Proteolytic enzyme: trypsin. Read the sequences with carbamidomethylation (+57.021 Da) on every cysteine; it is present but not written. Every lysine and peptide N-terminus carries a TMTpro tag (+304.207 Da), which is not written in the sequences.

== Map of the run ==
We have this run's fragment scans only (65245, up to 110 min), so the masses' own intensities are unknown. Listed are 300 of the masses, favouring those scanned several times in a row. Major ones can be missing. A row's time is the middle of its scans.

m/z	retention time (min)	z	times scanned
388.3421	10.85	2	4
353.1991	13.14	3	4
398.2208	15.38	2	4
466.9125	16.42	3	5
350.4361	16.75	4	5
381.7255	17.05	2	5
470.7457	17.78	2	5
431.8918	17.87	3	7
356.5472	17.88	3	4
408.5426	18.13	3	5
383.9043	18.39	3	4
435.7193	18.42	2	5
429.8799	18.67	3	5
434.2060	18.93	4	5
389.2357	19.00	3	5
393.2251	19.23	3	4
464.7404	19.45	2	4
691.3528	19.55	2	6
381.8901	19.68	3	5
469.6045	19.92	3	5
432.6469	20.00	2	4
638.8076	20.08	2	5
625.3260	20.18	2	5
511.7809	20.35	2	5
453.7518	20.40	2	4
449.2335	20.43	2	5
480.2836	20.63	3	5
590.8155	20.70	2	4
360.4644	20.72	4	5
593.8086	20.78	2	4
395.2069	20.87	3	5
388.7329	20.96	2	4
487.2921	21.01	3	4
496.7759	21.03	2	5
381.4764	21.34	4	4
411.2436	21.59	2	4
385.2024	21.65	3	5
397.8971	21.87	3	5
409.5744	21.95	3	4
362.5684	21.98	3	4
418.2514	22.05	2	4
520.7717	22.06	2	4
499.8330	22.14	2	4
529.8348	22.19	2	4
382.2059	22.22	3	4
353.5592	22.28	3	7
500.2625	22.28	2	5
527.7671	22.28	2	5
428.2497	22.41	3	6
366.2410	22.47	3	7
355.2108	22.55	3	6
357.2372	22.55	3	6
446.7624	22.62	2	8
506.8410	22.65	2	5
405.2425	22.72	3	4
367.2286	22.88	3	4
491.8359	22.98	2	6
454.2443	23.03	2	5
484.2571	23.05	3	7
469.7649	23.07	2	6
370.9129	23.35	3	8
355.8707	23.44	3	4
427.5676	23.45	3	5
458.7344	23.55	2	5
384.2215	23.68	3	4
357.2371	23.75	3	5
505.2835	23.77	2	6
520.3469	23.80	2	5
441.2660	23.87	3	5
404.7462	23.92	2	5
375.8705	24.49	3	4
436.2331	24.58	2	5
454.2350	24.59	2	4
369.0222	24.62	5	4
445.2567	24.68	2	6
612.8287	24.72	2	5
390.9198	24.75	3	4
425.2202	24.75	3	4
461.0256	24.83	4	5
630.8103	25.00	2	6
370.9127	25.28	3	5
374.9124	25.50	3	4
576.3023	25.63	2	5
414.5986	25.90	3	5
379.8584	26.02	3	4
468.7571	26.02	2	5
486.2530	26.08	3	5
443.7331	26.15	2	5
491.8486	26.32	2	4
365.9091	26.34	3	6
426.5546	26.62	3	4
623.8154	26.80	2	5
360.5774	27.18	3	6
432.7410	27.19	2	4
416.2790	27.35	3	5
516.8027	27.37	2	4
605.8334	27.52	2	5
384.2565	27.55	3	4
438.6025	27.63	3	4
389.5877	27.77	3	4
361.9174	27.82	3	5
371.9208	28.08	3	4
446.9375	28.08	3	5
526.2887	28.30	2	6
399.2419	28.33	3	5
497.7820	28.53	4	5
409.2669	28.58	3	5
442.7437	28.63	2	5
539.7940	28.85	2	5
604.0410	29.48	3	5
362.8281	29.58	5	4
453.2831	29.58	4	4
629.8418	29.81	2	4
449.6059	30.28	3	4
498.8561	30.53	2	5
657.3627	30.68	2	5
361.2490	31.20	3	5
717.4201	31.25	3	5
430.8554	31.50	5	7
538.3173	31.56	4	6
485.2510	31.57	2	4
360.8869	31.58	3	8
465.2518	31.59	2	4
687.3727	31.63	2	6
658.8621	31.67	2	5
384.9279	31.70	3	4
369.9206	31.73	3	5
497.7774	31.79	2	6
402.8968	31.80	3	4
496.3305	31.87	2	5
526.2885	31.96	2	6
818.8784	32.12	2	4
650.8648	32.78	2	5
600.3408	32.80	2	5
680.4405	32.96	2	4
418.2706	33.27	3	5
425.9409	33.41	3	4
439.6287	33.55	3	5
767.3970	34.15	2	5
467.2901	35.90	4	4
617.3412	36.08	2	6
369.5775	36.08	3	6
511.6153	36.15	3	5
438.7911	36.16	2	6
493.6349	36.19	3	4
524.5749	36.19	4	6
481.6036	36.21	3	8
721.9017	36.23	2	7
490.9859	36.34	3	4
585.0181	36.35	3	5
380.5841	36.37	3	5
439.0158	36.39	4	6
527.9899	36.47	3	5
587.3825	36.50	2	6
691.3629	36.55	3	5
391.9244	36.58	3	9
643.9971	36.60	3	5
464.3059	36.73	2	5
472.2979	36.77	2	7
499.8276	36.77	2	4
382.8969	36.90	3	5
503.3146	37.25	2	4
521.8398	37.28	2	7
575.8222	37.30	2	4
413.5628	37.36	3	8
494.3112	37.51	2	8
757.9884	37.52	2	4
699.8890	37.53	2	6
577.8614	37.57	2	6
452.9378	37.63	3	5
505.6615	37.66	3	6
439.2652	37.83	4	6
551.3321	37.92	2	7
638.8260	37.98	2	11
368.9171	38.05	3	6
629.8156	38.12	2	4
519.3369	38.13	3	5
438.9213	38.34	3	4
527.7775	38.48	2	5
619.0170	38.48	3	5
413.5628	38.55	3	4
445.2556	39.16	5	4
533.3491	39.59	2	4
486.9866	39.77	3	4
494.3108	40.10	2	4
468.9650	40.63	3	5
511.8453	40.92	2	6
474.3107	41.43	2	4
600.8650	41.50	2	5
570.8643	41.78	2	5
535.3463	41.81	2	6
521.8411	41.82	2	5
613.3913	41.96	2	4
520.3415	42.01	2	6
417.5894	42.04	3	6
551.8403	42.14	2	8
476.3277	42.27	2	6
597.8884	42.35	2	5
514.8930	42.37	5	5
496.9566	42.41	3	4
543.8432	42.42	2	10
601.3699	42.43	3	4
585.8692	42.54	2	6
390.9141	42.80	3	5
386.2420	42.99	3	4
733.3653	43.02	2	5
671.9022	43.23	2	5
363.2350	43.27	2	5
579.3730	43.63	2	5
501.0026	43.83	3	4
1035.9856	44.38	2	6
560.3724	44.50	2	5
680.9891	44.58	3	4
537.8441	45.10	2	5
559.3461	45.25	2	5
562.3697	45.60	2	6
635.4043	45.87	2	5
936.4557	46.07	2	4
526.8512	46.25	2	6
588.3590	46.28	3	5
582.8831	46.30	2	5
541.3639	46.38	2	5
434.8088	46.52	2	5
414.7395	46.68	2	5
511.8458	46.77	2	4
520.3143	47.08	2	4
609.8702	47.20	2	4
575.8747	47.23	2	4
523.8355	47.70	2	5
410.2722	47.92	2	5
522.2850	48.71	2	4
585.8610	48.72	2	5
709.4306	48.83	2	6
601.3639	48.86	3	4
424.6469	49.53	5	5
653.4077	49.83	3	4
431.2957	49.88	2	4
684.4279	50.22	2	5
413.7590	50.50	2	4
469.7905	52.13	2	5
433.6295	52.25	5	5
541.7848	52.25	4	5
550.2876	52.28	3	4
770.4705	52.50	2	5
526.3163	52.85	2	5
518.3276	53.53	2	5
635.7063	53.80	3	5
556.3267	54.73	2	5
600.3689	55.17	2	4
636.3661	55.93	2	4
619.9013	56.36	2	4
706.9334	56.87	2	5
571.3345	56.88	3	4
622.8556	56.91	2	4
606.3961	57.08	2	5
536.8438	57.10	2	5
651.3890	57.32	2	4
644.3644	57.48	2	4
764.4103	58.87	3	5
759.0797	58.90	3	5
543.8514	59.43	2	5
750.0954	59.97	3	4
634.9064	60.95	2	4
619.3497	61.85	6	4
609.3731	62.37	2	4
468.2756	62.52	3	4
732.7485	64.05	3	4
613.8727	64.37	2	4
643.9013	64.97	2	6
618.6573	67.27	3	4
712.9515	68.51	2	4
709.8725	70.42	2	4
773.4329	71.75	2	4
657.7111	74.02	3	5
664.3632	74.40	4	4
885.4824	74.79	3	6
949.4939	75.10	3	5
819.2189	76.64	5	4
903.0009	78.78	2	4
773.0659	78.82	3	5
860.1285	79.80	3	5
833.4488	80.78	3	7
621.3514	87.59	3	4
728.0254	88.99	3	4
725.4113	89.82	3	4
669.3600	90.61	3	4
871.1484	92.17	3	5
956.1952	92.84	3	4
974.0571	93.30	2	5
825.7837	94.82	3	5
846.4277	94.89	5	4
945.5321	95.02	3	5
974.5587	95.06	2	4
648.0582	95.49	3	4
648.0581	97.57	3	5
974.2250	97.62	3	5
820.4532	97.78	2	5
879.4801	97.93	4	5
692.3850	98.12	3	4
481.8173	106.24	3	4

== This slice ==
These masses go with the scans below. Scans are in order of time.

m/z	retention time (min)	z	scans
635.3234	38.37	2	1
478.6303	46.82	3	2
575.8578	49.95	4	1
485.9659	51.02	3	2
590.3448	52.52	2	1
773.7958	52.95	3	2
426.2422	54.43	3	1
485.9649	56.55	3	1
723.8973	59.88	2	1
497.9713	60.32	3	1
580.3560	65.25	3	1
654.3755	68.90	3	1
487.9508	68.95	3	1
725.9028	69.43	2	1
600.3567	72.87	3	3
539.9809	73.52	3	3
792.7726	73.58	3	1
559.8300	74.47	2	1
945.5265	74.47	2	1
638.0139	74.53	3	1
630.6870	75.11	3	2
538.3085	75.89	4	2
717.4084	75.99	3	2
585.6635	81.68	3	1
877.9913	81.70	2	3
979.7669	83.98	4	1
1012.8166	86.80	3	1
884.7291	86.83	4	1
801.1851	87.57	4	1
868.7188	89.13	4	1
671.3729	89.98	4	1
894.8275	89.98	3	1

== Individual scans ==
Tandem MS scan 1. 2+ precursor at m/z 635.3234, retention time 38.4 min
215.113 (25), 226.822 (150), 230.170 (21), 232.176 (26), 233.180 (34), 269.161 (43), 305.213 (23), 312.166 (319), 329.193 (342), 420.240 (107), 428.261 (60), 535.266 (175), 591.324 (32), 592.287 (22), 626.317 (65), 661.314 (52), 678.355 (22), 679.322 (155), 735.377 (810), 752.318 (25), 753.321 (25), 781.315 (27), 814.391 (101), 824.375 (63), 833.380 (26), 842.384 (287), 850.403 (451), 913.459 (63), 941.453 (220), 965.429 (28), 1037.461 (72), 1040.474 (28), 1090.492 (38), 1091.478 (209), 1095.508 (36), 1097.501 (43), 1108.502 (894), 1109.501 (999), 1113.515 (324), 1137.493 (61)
Candidate sequences:
#1 DDGSYVPGR | 0.99
Fragment matches: [(215.113, "y2-NH3"), (305.213, "tag ion"), (312.166, "y3-NH3"), (329.193, "y3"), (420.240, "b1"), (428.261, "y4"), (535.266, "b2"), (591.324, "y5"), (592.287, "b3"), (626.317, "precursor-H2O++"), (661.314, "b4-H2O"), (678.355, "y6"), (679.322, "b4"), (735.377, "y7"), (814.391, "a5"), (824.375, "b5-H2O"), (833.380, "y8-NH3"), (842.384, "b5"), (850.403, "y8"), (913.459, "a6"), (941.453, "b6")]

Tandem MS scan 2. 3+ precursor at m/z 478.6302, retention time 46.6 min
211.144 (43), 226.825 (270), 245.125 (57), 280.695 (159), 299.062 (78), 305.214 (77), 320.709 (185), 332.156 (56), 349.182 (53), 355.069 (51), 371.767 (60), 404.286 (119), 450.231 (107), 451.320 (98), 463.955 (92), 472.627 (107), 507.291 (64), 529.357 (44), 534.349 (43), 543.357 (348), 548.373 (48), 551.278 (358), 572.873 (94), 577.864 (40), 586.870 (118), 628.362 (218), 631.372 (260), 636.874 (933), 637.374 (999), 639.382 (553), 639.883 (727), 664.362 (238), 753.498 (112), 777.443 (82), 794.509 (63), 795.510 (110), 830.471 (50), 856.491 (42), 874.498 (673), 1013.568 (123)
Candidate sequences:
#1 VRPLITTSSR | 0.99
Fragment matches: [(245.125, "y2-NH3"), (280.695, "b2++"), (305.214, "tag ion"), (320.709, "b3-NH3++"), (332.156, "y3-NH3"), (349.182, "y3"), (404.286, "b1"), (450.231, "y4"), (472.627, "precursor-H2O+++"), (507.291, "y9-NH3++"), (534.349, "b7-H2O++"), (543.357, "b7++"), (551.278, "y5"), (577.864, "b8-H2O++"), (586.870, "b8++"), (664.362, "y6"), (753.498, "b4-NH3"), (777.443, "y7"), (856.491, "y8-H2O"), (874.498, "y8"), (1013.568, "y9-NH3")]

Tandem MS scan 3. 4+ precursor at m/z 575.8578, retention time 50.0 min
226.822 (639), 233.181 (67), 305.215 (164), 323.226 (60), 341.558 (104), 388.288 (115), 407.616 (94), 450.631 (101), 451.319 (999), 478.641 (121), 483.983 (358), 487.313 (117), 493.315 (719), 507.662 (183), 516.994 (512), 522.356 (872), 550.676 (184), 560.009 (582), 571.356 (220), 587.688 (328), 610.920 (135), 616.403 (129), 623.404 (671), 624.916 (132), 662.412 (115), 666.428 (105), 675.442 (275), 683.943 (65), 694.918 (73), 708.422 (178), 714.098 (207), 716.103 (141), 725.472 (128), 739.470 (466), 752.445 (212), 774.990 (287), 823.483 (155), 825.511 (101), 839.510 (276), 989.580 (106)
Candidate sequences:
#1 RKELITQAETAK | 0.99
Fragment matches: [(305.215, "tag ion"), (341.558, "b3+++"), (450.631, "b6+++"), (451.319, "y1"), (493.315, "b7+++"), (516.994, "b8+++"), (522.356, "y2"), (560.009, "b9+++"), (571.356, "precursor-H2O++++"), (616.403, "b5-NH3++"), (623.404, "y3"), (624.916, "b5++"), (675.442, "b6++"), (739.470, "b7++"), (752.445, "y4"), (774.990, "b8++"), (823.483, "y5"), (839.510, "b9++")]

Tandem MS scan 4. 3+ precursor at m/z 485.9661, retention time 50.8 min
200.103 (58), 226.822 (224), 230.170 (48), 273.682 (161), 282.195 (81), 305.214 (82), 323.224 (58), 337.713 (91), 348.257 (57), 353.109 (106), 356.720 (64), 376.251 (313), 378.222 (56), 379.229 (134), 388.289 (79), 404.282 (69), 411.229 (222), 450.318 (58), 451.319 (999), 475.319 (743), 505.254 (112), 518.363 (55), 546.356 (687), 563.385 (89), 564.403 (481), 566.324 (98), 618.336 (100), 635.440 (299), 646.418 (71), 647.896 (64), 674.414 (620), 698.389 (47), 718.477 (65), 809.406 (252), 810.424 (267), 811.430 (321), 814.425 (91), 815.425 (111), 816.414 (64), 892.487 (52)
Candidate sequences:
#1 AVAQM(ox)ALK | 0.99
Fragment matches: [(200.103, "internal-AQ"), (305.214, "tag ion"), (348.257, "a1"), (376.251, "b1"), (451.319, "y1"), (475.319, "b2"), (518.363, "a3"), (546.356, "b3"), (564.403, "y2"), (635.440, "y3"), (646.418, "a4"), (674.414, "b4"), (718.477, "y4-CH4SO"), (892.487, "b6")]

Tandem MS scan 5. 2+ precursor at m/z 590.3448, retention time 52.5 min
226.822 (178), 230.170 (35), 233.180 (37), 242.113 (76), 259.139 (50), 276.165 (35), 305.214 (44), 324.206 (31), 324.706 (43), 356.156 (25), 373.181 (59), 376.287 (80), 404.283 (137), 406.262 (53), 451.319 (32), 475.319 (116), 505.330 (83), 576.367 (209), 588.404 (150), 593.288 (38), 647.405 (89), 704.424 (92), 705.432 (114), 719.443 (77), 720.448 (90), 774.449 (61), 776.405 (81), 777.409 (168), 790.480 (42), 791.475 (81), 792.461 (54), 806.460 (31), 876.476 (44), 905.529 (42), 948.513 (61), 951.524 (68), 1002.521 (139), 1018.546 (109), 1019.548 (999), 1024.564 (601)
Candidate sequences:
#1 VAIMANTR | 0.99
Fragment matches: [(259.139, "y2-NH3"), (276.165, "y2"), (305.214, "tag ion"), (373.181, "y3-NH3"), (376.287, "a1"), (404.283, "b1"), (475.319, "b2"), (588.404, "b3"), (719.443, "b4"), (776.405, "y7"), (790.480, "b5")]

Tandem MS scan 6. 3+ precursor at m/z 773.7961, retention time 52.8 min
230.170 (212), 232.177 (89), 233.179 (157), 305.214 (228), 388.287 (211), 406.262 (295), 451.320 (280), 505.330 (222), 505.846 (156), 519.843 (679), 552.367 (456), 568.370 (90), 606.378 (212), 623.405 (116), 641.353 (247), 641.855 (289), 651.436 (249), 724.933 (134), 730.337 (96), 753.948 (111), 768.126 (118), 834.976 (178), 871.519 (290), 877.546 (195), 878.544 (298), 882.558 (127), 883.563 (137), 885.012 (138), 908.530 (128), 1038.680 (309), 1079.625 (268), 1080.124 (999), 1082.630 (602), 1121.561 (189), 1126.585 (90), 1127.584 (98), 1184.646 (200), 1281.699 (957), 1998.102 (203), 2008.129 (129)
Candidate sequences:
#1 TVTKPPSEGYVTK | 0.99
Fragment matches: [(305.214, "tag ion"), (406.262, "b1"), (451.320, "y1"), (505.330, "b2"), (519.843, "b4++"), (552.367, "y2"), (568.370, "b5++"), (606.378, "b3"), (641.353, "y9++"), (641.855, "y9++ M+1"), (651.436, "y3"), (724.933, "b8++"), (768.126, "precursor-NH3+++"), (834.976, "b10++"), (871.519, "y5"), (1038.680, "b4"), (1184.646, "y8"), (1281.699, "y9")]

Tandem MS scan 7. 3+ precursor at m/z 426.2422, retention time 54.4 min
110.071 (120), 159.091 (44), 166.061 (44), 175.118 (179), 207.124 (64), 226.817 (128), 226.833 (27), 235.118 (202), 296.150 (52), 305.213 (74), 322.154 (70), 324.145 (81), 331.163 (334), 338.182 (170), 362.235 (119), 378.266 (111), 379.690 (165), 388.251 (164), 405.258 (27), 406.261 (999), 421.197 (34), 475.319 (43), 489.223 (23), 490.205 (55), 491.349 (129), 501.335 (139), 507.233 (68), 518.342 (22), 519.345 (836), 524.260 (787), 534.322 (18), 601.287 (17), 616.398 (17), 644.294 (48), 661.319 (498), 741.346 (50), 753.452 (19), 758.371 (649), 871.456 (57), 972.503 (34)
Candidate sequences:
#1 TIPHWYR | 0.99
Fragment matches: [(110.071, "imm H"), (159.091, "imm W"), (175.118, "y1"), (207.124, "internal-PH-CO"), (235.118, "internal-PH"), (296.150, "internal-HW-CO"), (305.213, "tag ion"), (324.145, "internal-HW"), (331.163, "y4++"), (338.182, "y2"), (378.266, "a1"), (379.690, "y5++"), (406.261, "b1"), (421.197, "internal-PHW"), (491.349, "a2"), (501.335, "b2-H2O"), (507.233, "y3-NH3"), (519.345, "b2"), (524.260, "y3"), (616.398, "b3"), (644.294, "y4-NH3"), (661.319, "y4"), (741.346, "y5-NH3"), (753.452, "b4"), (758.371, "y5"), (871.456, "y6")]

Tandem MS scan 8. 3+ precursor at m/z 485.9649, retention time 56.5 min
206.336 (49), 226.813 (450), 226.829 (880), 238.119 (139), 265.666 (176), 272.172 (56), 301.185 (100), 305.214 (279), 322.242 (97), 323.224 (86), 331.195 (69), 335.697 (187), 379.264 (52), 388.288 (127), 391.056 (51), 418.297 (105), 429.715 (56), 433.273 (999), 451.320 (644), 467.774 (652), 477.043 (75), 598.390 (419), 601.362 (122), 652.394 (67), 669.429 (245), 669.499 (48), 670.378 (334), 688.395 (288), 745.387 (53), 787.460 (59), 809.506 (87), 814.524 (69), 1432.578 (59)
Candidate sequences:
#1 QPASVAFK | 0.99
Fragment matches: [(305.214, "tag ion"), (433.273, "b1"), (451.320, "y1"), (598.390, "y2"), (601.362, "b3"), (652.394, "y3-NH3"), (669.429, "y3"), (670.378, "b4-H2O"), (688.395, "b4"), (787.460, "b5")]

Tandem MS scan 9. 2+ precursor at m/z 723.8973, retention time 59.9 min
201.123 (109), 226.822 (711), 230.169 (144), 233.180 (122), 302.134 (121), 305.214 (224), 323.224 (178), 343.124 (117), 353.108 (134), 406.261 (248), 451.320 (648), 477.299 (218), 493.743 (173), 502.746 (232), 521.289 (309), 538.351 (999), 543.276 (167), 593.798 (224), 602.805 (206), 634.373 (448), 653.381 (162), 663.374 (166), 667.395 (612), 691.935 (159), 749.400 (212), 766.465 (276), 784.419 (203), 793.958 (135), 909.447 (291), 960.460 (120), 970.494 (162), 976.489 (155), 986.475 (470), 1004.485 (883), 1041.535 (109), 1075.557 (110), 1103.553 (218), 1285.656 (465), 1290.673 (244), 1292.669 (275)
Candidate sequences:
#1 TAWMDSK | 0.99
Fragment matches: [(305.214, "tag ion"), (406.261, "b1"), (451.320, "y1"), (477.299, "b2"), (538.351, "y2"), (653.381, "y3"), (663.374, "b3"), (784.419, "y4"), (909.447, "b5"), (970.494, "y5"), (1041.535, "y6")]

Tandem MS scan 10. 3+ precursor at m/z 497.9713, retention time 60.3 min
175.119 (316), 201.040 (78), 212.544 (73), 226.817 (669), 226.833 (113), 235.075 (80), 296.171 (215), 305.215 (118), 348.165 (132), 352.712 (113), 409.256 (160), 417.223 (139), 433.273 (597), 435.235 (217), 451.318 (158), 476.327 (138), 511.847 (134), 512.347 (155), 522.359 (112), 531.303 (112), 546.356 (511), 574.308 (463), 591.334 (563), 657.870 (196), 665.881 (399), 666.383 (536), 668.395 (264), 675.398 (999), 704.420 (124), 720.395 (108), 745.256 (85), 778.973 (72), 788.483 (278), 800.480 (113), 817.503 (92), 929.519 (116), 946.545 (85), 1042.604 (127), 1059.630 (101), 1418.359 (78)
Candidate sequences:
#1 QIEILPYRR | 0.99
Fragment matches: [(175.119, "y1"), (296.171, "y4++"), (305.215, "tag ion"), (352.712, "y5++"), (409.256, "y6++"), (417.223, "internal-PYR"), (433.273, "b1"), (546.356, "b2"), (574.308, "y4-NH3"), (591.334, "y4"), (675.398, "b3"), (704.420, "y5"), (788.483, "b4"), (800.480, "y6-NH3"), (817.503, "y6"), (929.519, "y7-NH3"), (946.545, "y7"), (1042.604, "y8-NH3"), (1059.630, "y8")]

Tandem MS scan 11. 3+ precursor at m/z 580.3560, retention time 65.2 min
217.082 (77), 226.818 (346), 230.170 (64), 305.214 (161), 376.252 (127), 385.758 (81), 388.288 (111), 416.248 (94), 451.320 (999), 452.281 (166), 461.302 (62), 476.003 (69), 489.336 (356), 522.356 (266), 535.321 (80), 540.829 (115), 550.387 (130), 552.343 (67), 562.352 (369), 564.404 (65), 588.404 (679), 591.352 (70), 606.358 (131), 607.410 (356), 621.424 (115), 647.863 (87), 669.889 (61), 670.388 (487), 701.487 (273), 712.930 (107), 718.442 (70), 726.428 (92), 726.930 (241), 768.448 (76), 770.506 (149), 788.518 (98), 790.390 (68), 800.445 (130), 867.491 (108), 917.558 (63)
Candidate sequences:
#1 ALVLSESQGVK | 0.99
Fragment matches: [(217.082, "internal-SE"), (305.214, "tag ion"), (376.252, "b1"), (451.320, "y1"), (489.336, "b2"), (550.387, "y2"), (588.404, "b3"), (607.410, "y3"), (701.487, "b4"), (718.442, "y4-NH3"), (770.506, "b5-H2O"), (788.518, "b5"), (917.558, "b6")]

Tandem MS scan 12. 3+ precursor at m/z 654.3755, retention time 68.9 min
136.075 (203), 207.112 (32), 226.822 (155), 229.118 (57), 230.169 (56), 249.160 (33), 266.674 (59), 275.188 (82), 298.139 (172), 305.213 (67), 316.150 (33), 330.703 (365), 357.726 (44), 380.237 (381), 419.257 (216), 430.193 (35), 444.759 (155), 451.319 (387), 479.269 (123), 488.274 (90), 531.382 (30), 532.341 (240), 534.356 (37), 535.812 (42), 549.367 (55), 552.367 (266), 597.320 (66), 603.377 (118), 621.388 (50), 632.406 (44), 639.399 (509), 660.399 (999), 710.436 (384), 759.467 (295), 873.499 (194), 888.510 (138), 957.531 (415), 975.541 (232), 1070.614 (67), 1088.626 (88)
Candidate sequences:
#1 NLQVESLYASTK | 0.99
Fragment matches: [(136.075, "imm Y"), (229.118, "internal-VE"), (298.139, "internal-VES-H2O"), (305.213, "tag ion"), (316.150, "internal-VES"), (419.257, "b1"), (451.319, "y1"), (532.341, "b2"), (534.356, "y2-H2O"), (552.367, "y2"), (621.388, "y3-H2O"), (632.406, "a3"), (639.399, "y3"), (660.399, "b3"), (710.436, "y4"), (759.467, "b4"), (873.499, "y5"), (888.510, "b5"), (957.531, "b6-H2O"), (975.541, "b6"), (1070.614, "b7-H2O"), (1088.626, "b7")]

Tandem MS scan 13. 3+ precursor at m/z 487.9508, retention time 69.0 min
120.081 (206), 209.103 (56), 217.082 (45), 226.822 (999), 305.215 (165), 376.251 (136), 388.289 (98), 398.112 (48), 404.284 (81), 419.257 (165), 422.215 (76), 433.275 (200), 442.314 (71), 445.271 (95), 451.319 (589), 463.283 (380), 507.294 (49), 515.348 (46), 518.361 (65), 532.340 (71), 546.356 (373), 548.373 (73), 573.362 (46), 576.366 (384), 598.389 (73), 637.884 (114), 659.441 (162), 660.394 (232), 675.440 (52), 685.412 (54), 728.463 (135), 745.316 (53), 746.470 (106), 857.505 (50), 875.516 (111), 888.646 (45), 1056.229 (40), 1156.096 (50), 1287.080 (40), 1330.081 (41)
Candidate sequences: no confident match

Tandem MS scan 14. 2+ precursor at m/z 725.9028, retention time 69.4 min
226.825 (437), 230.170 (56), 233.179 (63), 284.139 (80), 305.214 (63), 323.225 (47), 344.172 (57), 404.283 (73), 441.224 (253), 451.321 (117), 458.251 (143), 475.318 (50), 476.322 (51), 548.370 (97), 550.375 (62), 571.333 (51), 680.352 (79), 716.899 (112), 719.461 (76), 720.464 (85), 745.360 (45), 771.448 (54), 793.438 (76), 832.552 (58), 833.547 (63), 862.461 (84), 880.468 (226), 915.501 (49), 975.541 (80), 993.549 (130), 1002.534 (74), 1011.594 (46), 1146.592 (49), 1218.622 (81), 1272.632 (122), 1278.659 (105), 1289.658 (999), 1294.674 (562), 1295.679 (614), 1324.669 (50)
Candidate sequences:
#1 GSSGSLSLPWR | 0.99
Fragment matches: [(305.214, "tag ion"), (344.172, "y2-NH3"), (441.224, "y3-NH3"), (458.251, "y3"), (571.333, "y4"), (680.352, "b5"), (716.899, "precursor-H2O++"), (771.448, "y6"), (793.438, "b6"), (862.461, "b7-H2O"), (880.468, "b7"), (915.501, "y8"), (975.541, "b8-H2O"), (993.549, "b8"), (1002.534, "y9")]

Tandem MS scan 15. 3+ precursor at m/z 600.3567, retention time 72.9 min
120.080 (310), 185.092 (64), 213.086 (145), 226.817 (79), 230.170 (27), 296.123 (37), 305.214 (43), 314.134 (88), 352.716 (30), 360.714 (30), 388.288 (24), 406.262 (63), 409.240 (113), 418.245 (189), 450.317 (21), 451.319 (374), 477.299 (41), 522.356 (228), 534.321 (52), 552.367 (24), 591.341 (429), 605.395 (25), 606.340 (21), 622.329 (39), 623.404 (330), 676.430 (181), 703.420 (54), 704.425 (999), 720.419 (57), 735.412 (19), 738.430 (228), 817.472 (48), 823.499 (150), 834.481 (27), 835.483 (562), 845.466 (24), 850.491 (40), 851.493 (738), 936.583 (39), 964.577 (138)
Candidate sequences:
#1 TAGGLFIPDTAK | 0.99
Fragment matches: [(120.080, "imm F"), (185.092, "internal-PD-CO"), (213.086, "internal-PD"), (296.123, "internal-PDT-H2O"), (305.214, "tag ion"), (314.134, "internal-PDT"), (360.714, "y4-H2O++"), (406.262, "b1"), (409.240, "y5-H2O++"), (418.245, "y5++"), (451.319, "y1"), (477.299, "b2"), (522.356, "y2"), (534.321, "b3"), (591.341, "b4"), (605.395, "y3-H2O"), (623.404, "y3"), (676.430, "a5"), (704.425, "b5"), (720.419, "y4-H2O"), (738.430, "y4"), (817.472, "y5-H2O"), (823.499, "a6"), (835.483, "y5"), (851.493, "b6"), (936.583, "a7"), (964.577, "b7")]

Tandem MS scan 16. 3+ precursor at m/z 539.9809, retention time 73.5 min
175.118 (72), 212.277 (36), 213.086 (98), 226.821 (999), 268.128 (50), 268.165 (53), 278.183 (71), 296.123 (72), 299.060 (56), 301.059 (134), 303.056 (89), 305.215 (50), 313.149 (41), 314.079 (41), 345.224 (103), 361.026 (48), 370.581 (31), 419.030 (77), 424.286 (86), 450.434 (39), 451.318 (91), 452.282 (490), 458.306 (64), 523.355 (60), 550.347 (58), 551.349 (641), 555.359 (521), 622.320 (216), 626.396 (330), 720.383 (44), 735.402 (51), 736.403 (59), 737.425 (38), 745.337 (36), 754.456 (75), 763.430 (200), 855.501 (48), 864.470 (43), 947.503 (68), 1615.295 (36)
Candidate sequences:
#1 FVPDTQAPLGIR | 0.99
Fragment matches: [(175.118, "y1"), (213.086, "internal-PD"), (268.165, "internal-PLG"), (278.183, "y5++"), (305.215, "tag ion"), (345.224, "y3"), (424.286, "a1"), (452.282, "b1"), (458.306, "y4"), (523.355, "a2"), (551.349, "b2"), (555.359, "y5"), (626.396, "y6"), (737.425, "y7-NH3"), (754.456, "y7"), (763.430, "b4"), (855.501, "y8"), (864.470, "b5")]

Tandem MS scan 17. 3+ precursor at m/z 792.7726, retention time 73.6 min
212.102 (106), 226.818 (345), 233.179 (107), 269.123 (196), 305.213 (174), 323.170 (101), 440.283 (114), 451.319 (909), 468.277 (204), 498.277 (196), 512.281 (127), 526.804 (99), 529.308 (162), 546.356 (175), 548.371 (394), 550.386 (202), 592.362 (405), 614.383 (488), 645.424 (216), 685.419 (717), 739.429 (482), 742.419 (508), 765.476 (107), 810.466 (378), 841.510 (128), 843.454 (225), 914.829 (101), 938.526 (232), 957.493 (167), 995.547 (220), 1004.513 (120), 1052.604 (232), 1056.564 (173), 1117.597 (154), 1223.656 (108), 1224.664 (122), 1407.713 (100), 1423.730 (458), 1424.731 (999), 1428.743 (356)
Candidate sequences:
#1 TSVFAQGLDTPNGVAYK | 0.99
Fragment matches: [(212.102, "internal-PN"), (269.123, "internal-PNG"), (305.213, "tag ion"), (451.319, "y1"), (526.804, "y7++"), (592.362, "b3"), (614.383, "y2"), (685.419, "y3"), (739.429, "b4"), (810.466, "b5"), (841.510, "y5"), (938.526, "b6"), (995.547, "b7"), (1052.604, "y7"), (1223.656, "b9"), (1224.664, "b9 M+1")]
Likely co-fragmented peptide: YLFDNVPVGTR (2+), giving y5 529.308, y7 742.419, b4 843.454, b5 957.493, y9 1004.513, b6 1056.564, y10 1117.597

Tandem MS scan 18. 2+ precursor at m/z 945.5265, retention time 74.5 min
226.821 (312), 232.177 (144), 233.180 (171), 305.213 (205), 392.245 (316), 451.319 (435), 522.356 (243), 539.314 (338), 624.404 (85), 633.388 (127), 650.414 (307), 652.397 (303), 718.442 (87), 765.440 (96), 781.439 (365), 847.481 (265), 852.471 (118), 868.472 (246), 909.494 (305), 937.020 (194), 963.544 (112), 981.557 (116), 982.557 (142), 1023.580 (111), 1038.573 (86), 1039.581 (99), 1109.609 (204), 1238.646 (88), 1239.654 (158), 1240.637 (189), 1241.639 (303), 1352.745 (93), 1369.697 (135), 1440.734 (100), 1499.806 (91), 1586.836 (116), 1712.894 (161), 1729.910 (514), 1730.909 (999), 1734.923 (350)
Candidate sequences:
#1 SFLESLGSDQAK | 0.99
Fragment matches: [(305.213, "tag ion"), (392.245, "b1"), (451.319, "y1"), (522.356, "y2"), (539.314, "b2"), (624.404, "a3"), (633.388, "y3-NH3"), (650.414, "y3"), (652.397, "b3"), (765.440, "y4"), (781.439, "b4"), (852.471, "y5"), (868.472, "b5"), (909.494, "y6"), (963.544, "b6-H2O"), (981.557, "b6"), (982.557, "b6 M+1"), (1038.573, "b7"), (1039.581, "b7 M+1"), (1109.609, "y8"), (1238.646, "y9"), (1240.637, "b9")]

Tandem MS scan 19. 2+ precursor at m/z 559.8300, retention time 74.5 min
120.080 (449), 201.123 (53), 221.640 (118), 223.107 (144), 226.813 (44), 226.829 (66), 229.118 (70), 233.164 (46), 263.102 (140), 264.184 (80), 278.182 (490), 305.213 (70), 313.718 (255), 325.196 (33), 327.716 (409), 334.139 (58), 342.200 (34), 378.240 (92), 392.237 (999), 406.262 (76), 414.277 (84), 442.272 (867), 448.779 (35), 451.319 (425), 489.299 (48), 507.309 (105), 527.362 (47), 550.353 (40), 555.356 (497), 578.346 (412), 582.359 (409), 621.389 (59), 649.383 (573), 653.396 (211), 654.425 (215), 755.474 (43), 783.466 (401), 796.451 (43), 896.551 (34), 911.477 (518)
Candidate sequences:
#1 HLVEIFG | 0.90
Fragment matches: [(120.080, "imm F"), (201.123, "internal-VE-CO"), (223.107, "y2"), (229.118, "internal-VE"), (305.213, "tag ion"), (342.200, "internal-LVE"), (392.237, "b4++"), (414.277, "a1"), (442.272, "b1"), (448.779, "b5++"), (527.362, "a2"), (555.356, "b2"), (654.425, "b3"), (755.474, "a4"), (783.466, "b4"), (896.551, "b5")]

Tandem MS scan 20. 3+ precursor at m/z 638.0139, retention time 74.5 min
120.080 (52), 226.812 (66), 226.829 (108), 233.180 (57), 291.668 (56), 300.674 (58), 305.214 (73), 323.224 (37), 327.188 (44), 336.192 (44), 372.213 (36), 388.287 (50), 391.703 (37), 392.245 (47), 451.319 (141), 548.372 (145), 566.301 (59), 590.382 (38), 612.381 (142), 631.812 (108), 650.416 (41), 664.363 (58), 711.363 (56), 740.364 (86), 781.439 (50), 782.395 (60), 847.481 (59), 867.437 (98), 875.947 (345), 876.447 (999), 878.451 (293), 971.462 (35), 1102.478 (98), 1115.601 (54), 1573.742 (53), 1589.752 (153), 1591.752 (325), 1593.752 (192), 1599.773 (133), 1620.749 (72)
Candidate sequences:
#1 SFLESLGSDQAK, carrying a sodium ion in place of a proton (+21.982 Da) at an undetermined site | 0.40
Fragment matches: [(120.080, "imm F"), (305.214, "tag ion"), (392.245, "b1"), (451.319, "y1"), (566.301, "y8++"), (650.416, "y3"), (781.439, "b4")]

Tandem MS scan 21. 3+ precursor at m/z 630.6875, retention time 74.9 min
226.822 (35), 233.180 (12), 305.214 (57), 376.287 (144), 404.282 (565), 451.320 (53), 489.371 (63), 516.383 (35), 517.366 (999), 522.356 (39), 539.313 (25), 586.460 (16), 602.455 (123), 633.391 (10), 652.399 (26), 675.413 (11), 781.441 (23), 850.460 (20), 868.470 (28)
The same neutral mass as scan 18, at another charge and at about the same time. Shared peaks include that scan's b2, b3, b4, b5, y1 and y2.
Candidate sequences:
#1 SFLESLGSDQAK | 0.90
Fragment matches: [(305.214, "tag ion"), (451.320, "y1"), (522.356, "y2"), (539.313, "b2"), (633.391, "y3-NH3"), (652.399, "b3"), (781.441, "b4"), (850.460, "b5-H2O"), (868.470, "b5")]

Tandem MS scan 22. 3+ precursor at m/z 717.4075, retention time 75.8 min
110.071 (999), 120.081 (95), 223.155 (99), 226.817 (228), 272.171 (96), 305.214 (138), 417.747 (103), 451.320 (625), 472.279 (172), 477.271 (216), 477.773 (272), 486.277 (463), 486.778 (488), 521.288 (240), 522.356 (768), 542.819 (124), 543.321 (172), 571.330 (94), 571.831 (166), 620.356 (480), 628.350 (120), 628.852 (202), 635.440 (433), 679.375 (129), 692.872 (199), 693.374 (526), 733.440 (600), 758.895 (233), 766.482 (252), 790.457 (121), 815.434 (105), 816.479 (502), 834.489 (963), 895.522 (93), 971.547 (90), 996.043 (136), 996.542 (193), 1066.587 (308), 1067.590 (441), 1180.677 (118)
Candidate sequences:
#1 SEVLTHIGNEMLAK | 0.99
Fragment matches: [(110.071, "imm H"), (305.214, "tag ion"), (451.320, "y1"), (477.271, "b6-H2O++"), (486.277, "b6++"), (486.778, "b6++ M+1"), (521.288, "b2"), (522.356, "y2"), (542.819, "b7++"), (571.330, "b8++"), (620.356, "b3"), (628.350, "b9++"), (635.440, "y3"), (692.872, "b10++"), (733.440, "b4"), (766.482, "y4"), (816.479, "b5-H2O"), (834.489, "b5"), (895.522, "y5"), (971.547, "b6"), (1066.587, "y7")]

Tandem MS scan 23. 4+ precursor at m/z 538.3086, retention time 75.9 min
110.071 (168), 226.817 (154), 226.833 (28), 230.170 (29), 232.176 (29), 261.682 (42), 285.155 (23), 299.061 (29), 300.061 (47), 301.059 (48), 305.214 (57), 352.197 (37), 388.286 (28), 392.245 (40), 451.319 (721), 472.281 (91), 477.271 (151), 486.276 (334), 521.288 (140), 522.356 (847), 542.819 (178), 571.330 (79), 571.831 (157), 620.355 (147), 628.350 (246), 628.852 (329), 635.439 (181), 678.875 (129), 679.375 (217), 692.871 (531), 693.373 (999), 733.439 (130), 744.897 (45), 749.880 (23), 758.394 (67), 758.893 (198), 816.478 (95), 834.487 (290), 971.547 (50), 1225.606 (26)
The same neutral mass as scan 22, at another charge and at about the same time. The peaks in common include scan 22's b6++, b7++, b8++, b9++, b10++, y1, y2 and y3.
Candidate sequences:
#1 SEVLTHIGNEMLAK | 0.99
Fragment matches: [(110.071, "imm H"), (261.682, "y2++"), (285.155, "internal-IGN"), (305.214, "tag ion"), (352.197, "internal-LTH"), (392.245, "b1"), (451.319, "y1"), (477.271, "b6-H2O++"), (486.276, "b6++"), (521.288, "b2"), (522.356, "y2"), (542.819, "b7++"), (571.330, "b8++"), (620.355, "b3"), (628.350, "b9++"), (628.852, "b9++ M+1"), (635.439, "y3"), (692.871, "b10++"), (733.439, "b4"), (749.880, "b11-NH3++"), (758.394, "b11++"), (816.478, "b5-H2O"), (834.487, "b5"), (971.547, "b6")]

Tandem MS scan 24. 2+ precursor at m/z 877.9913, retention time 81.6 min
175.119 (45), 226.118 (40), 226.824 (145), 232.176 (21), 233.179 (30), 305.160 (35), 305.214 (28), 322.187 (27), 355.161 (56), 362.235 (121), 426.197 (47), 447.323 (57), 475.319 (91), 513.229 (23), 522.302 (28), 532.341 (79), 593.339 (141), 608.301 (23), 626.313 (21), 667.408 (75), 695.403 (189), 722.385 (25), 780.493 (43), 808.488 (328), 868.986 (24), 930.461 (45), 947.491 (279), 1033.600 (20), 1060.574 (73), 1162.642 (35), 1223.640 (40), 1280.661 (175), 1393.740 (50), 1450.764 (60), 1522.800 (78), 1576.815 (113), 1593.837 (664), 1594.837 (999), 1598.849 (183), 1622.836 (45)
Candidate sequences:
#1 GIGYLPQEASIFR | 0.99
Fragment matches: [(175.119, "y1"), (226.118, "internal-PQ"), (305.160, "y2-NH3"), (305.214, "tag ion"), (322.187, "y2"), (355.161, "internal-PQE"), (362.235, "b1"), (426.197, "internal-PQEA"), (447.323, "a2"), (475.319, "b2"), (513.229, "internal-PQEAS"), (522.302, "y4"), (532.341, "b3"), (593.339, "y5"), (626.313, "internal-PQEASI"), (667.408, "a4"), (695.403, "b4"), (722.385, "y6"), (780.493, "a5"), (808.488, "b5"), (868.986, "precursor-H2O++"), (930.461, "y8-NH3"), (947.491, "y8"), (1033.600, "b7"), (1060.574, "y9"), (1162.642, "b8"), (1223.640, "y10"), (1280.661, "y11"), (1393.740, "y12")]

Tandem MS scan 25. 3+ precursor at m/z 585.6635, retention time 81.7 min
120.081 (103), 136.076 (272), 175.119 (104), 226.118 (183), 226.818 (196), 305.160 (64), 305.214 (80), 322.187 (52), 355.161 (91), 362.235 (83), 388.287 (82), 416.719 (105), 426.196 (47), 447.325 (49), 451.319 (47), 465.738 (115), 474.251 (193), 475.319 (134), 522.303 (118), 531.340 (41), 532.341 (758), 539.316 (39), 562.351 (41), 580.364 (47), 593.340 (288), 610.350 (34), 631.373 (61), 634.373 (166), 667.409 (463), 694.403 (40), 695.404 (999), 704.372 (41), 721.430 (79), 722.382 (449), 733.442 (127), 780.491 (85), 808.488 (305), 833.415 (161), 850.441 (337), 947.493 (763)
Same neutral mass as scan 24, at another charge and at about the same time. Recurring here: scan 24's b4, b5, y1, y2, y4, y5, y6 and y8.
Candidate sequences:
#1 GIGYLPQEASIFR | 0.99
Fragment matches: [(120.081, "imm F"), (136.076, "imm Y"), (175.119, "y1"), (226.118, "internal-PQ"), (305.160, "y2-NH3"), (305.214, "tag ion"), (322.187, "y2"), (355.161, "internal-PQE"), (362.235, "b1"), (416.719, "y7-H2O++"), (426.196, "internal-PQEA"), (447.325, "a2"), (465.738, "y8-NH3++"), (474.251, "y8++"), (475.319, "b2"), (522.303, "y4"), (532.341, "b3"), (593.340, "y5"), (667.409, "a4"), (695.404, "b4"), (704.372, "y6-H2O"), (722.382, "y6"), (780.491, "a5"), (808.488, "b5"), (833.415, "y7-NH3"), (850.441, "y7"), (947.493, "y8")]

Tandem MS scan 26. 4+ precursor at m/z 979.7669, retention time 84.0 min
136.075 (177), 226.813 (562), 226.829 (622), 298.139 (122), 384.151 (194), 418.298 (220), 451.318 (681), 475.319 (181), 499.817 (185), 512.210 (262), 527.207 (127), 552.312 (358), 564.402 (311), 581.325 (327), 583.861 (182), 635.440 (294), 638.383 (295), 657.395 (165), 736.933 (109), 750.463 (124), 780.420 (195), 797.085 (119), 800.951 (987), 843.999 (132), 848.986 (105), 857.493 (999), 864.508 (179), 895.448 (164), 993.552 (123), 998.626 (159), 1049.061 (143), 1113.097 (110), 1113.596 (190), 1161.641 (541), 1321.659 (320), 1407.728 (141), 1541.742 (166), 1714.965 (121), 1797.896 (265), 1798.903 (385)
Candidate sequences:
#1 NKFPAFTGELPNGDQYYGFPAENDALK | 0.99
Fragment matches: [(136.075, "imm Y"), (298.139, "internal-PAE"), (384.151, "internal-PNGD"), (451.318, "y1"), (499.817, "b3++"), (512.210, "internal-QYYG"), (527.207, "internal-PAEND"), (564.402, "y2"), (581.325, "y8++"), (583.861, "b5++"), (635.440, "y3"), (657.395, "b6++"), (750.463, "y4"), (800.951, "b9++"), (848.986, "b10-NH3++"), (857.493, "b10++"), (864.508, "y5"), (993.552, "y6"), (998.626, "b3"), (1049.061, "b14++"), (1113.097, "b15++"), (1113.596, "b15++ M+1"), (1161.641, "y8")]

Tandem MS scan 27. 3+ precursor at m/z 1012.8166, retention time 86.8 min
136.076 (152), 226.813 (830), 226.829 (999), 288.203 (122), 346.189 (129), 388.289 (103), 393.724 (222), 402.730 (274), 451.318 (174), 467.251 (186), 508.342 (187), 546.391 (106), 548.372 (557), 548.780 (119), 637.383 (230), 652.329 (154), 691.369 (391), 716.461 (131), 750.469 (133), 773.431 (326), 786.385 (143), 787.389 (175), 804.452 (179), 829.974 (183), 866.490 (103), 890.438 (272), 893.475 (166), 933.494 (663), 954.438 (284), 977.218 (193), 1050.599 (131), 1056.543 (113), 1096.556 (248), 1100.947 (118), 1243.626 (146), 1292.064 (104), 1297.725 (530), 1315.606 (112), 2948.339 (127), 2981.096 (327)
Candidate sequences:
#1 GGGNTIEYFVNTTFNYPTM(ox)AEAYR | 0.90
Fragment matches: [(136.076, "imm Y"), (691.369, "b5"), (804.452, "b6"), (890.438, "y8-CH4SO"), (933.494, "b7"), (954.438, "y8"), (1096.556, "b8"), (1243.626, "b9")]

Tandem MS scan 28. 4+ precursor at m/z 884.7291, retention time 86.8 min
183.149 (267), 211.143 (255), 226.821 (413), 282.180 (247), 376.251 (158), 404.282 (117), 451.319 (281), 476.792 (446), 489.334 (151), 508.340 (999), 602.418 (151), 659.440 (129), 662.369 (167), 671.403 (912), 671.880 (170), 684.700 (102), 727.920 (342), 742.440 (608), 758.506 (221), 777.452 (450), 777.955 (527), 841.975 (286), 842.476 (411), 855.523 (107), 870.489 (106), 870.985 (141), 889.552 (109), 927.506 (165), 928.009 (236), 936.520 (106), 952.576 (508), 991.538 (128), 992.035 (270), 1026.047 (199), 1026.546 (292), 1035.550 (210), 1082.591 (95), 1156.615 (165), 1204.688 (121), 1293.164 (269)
Candidate sequences:
#1 AIIGVMVESHLVEGNQSLESGEPLAYGK | 0.99
Fragment matches: [(183.149, "internal-PL-CO"), (211.143, "internal-PL"), (282.180, "internal-PLA"), (376.251, "b1"), (451.319, "y1"), (476.792, "y6++"), (489.334, "b2"), (508.340, "y2"), (602.418, "b3"), (659.440, "b4"), (662.369, "b10-H2O++"), (671.403, "y3"), (727.920, "b11++"), (742.440, "y4"), (758.506, "b5"), (777.452, "b12++"), (777.955, "b12++ M+1"), (841.975, "b13++"), (842.476, "b13++ M+1"), (855.523, "y5"), (870.489, "b14++"), (870.985, "b14++ M+1"), (889.552, "b6"), (927.506, "b15++"), (928.009, "b15++ M+1"), (952.576, "y6"), (991.538, "b16++"), (992.035, "b16++ M+1"), (1026.047, "b17-H2O++"), (1026.546, "b17-NH3++"), (1082.591, "b18-H2O++"), (1204.688, "b9")]

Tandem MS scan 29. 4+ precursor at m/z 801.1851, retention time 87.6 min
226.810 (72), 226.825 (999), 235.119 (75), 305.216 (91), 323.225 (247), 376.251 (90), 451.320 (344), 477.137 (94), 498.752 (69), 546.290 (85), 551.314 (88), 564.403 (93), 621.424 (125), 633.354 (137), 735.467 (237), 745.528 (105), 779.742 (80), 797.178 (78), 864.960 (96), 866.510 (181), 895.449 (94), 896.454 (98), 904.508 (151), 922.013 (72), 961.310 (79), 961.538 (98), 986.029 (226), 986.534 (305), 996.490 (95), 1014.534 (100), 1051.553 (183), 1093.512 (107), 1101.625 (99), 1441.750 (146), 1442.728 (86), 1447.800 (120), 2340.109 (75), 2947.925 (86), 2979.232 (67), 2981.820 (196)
Candidate sequences: unidentified

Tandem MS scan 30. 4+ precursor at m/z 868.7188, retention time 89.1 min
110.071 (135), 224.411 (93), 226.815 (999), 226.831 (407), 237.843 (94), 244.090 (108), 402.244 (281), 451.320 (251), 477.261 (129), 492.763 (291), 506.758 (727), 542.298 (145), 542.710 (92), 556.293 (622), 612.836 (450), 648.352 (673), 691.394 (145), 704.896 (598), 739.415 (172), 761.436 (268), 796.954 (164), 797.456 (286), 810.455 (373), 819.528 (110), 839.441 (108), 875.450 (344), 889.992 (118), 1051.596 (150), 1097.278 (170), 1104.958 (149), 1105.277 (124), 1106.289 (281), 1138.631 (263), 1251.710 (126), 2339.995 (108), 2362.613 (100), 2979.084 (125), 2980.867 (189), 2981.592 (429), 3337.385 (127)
Candidate sequences:
#1 GN(deam)GVNQHVLAILAADQQADLSQLASHIGGLR | 0.95
Fragment matches: [(110.071, "imm H"), (244.090, "internal-DQ"), (402.244, "y4"), (477.261, "b2"), (506.758, "b7++"), (556.293, "b8++"), (612.836, "b9++"), (648.352, "b10++"), (704.896, "b11++"), (739.415, "y7"), (761.436, "b12++"), (796.954, "b13++"), (797.456, "b13++ M+1"), (810.455, "y8"), (875.450, "b6"), (889.992, "b15++"), (1051.596, "y10"), (1138.631, "y11"), (1251.710, "y12")]

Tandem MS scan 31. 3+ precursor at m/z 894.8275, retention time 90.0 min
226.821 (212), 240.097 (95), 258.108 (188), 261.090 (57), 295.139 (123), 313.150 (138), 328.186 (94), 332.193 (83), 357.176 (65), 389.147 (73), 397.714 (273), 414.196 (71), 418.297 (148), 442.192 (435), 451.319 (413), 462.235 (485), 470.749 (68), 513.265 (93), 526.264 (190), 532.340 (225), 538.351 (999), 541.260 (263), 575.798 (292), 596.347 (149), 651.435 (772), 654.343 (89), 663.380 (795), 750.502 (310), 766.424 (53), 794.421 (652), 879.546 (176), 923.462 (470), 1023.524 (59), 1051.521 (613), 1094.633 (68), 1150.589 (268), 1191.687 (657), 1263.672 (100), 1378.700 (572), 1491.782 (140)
Candidate sequences:
#1 INMMEQVLDIPSQEVISK | 0.99
Fragment matches: [(240.097, "internal-EQ-H2O"), (258.108, "internal-EQ"), (261.090, "internal-ME"), (295.139, "internal-PSQ-H2O"), (313.150, "internal-PSQ"), (328.186, "internal-VLD"), (357.176, "internal-EQV"), (389.147, "internal-MEQ"), (418.297, "b1"), (442.192, "internal-PSQE"), (451.319, "y1"), (532.340, "b2"), (538.351, "y2"), (541.260, "internal-PSQEV"), (596.347, "y8++"), (651.435, "y3"), (654.343, "internal-PSQEVI"), (663.380, "b3"), (750.502, "y4"), (766.424, "a4"), (794.421, "b4"), (879.546, "y5"), (923.462, "b5"), (1023.524, "a6"), (1051.521, "b6"), (1094.633, "y7"), (1150.589, "b7"), (1191.687, "y8"), (1263.672, "b8"), (1378.700, "b9"), (1491.782, "b10")]

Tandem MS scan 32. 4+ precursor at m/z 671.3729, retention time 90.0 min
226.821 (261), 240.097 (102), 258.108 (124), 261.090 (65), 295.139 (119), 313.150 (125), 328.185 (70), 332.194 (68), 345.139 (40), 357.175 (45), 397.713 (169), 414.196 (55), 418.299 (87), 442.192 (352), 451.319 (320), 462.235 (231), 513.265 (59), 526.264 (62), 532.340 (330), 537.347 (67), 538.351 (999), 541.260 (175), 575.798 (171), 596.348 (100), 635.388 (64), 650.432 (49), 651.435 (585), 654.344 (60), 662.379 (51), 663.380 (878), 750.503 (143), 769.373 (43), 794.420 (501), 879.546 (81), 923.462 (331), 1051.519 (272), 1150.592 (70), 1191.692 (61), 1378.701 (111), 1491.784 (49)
The same neutral mass as scan 31, at another charge and at about the same time. Shared peaks include that scan's b10, y1, y2, y3, y4, y5, y8 and y8++.
Candidate sequences:
#1 INMMEQVLDIPSQEVISK | 0.99
Fragment matches: [(240.097, "internal-EQ-H2O"), (258.108, "internal-EQ"), (261.090, "internal-ME"), (295.139, "internal-PSQ-H2O"), (313.150, "internal-PSQ"), (328.185, "internal-VLD"), (345.139, "internal-SQE"), (357.175, "internal-EQV"), (418.299, "b1"), (442.192, "internal-PSQE"), (451.319, "y1"), (532.340, "b2"), (538.351, "y2"), (541.260, "internal-PSQEV"), (596.348, "y8++"), (635.388, "a3"), (651.435, "y3"), (654.344, "internal-PSQEVI"), (663.380, "b3"), (750.503, "y4"), (794.420, "b4"), (879.546, "y5"), (923.462, "b5"), (1051.519, "b6"), (1150.592, "b7"), (1191.692, "y8"), (1378.701, "b9"), (1491.784, "b10")]

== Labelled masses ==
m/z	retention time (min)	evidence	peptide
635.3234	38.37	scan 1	DDGSYVPGR
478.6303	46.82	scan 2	VRPLITTSSR
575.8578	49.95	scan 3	RKELITQAETAK
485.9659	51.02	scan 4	AVAQM(ox)ALK
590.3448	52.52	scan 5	VAIMANTR
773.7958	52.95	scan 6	TVTKPPSEGYVTK
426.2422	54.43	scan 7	TIPHWYR
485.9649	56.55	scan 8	QPASVAFK
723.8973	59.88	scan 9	TAWMDSK
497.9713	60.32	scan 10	QIEILPYRR
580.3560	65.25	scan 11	ALVLSESQGVK
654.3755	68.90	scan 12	NLQVESLYASTK
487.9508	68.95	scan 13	no label
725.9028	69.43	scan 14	GSSGSLSLPWR
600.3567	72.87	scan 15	TAGGLFIPDTAK
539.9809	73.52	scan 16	FVPDTQAPLGIR
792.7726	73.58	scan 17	TSVFAQGLDTPNGVAYK
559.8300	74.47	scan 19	HLVEIFG
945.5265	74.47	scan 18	SFLESLGSDQAK
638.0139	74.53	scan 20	SFLESLGSDQAK with a sodium ion in place of a proton (+21.982 Da) (unlocalised) (only a guess)
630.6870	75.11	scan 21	SFLESLGSDQAK
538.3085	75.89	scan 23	SEVLTHIGNEMLAK
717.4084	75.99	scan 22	SEVLTHIGNEMLAK
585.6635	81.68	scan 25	GIGYLPQEASIFR
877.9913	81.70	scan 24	GIGYLPQEASIFR
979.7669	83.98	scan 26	NKFPAFTGELPNGDQYYGFPAENDALK
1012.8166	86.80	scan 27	GGGNTIEYFVNTTFNYPTM(ox)AEAYR
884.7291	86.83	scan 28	AIIGVMVESHLVEGNQSLESGEPLAYGK
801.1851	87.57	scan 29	no label
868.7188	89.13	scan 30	GN(deam)GVNQHVLAILAADQQADLSQLASHIGGLR
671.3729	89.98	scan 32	INMMEQVLDIPSQEVISK
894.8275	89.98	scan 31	INMMEQVLDIPSQEVISK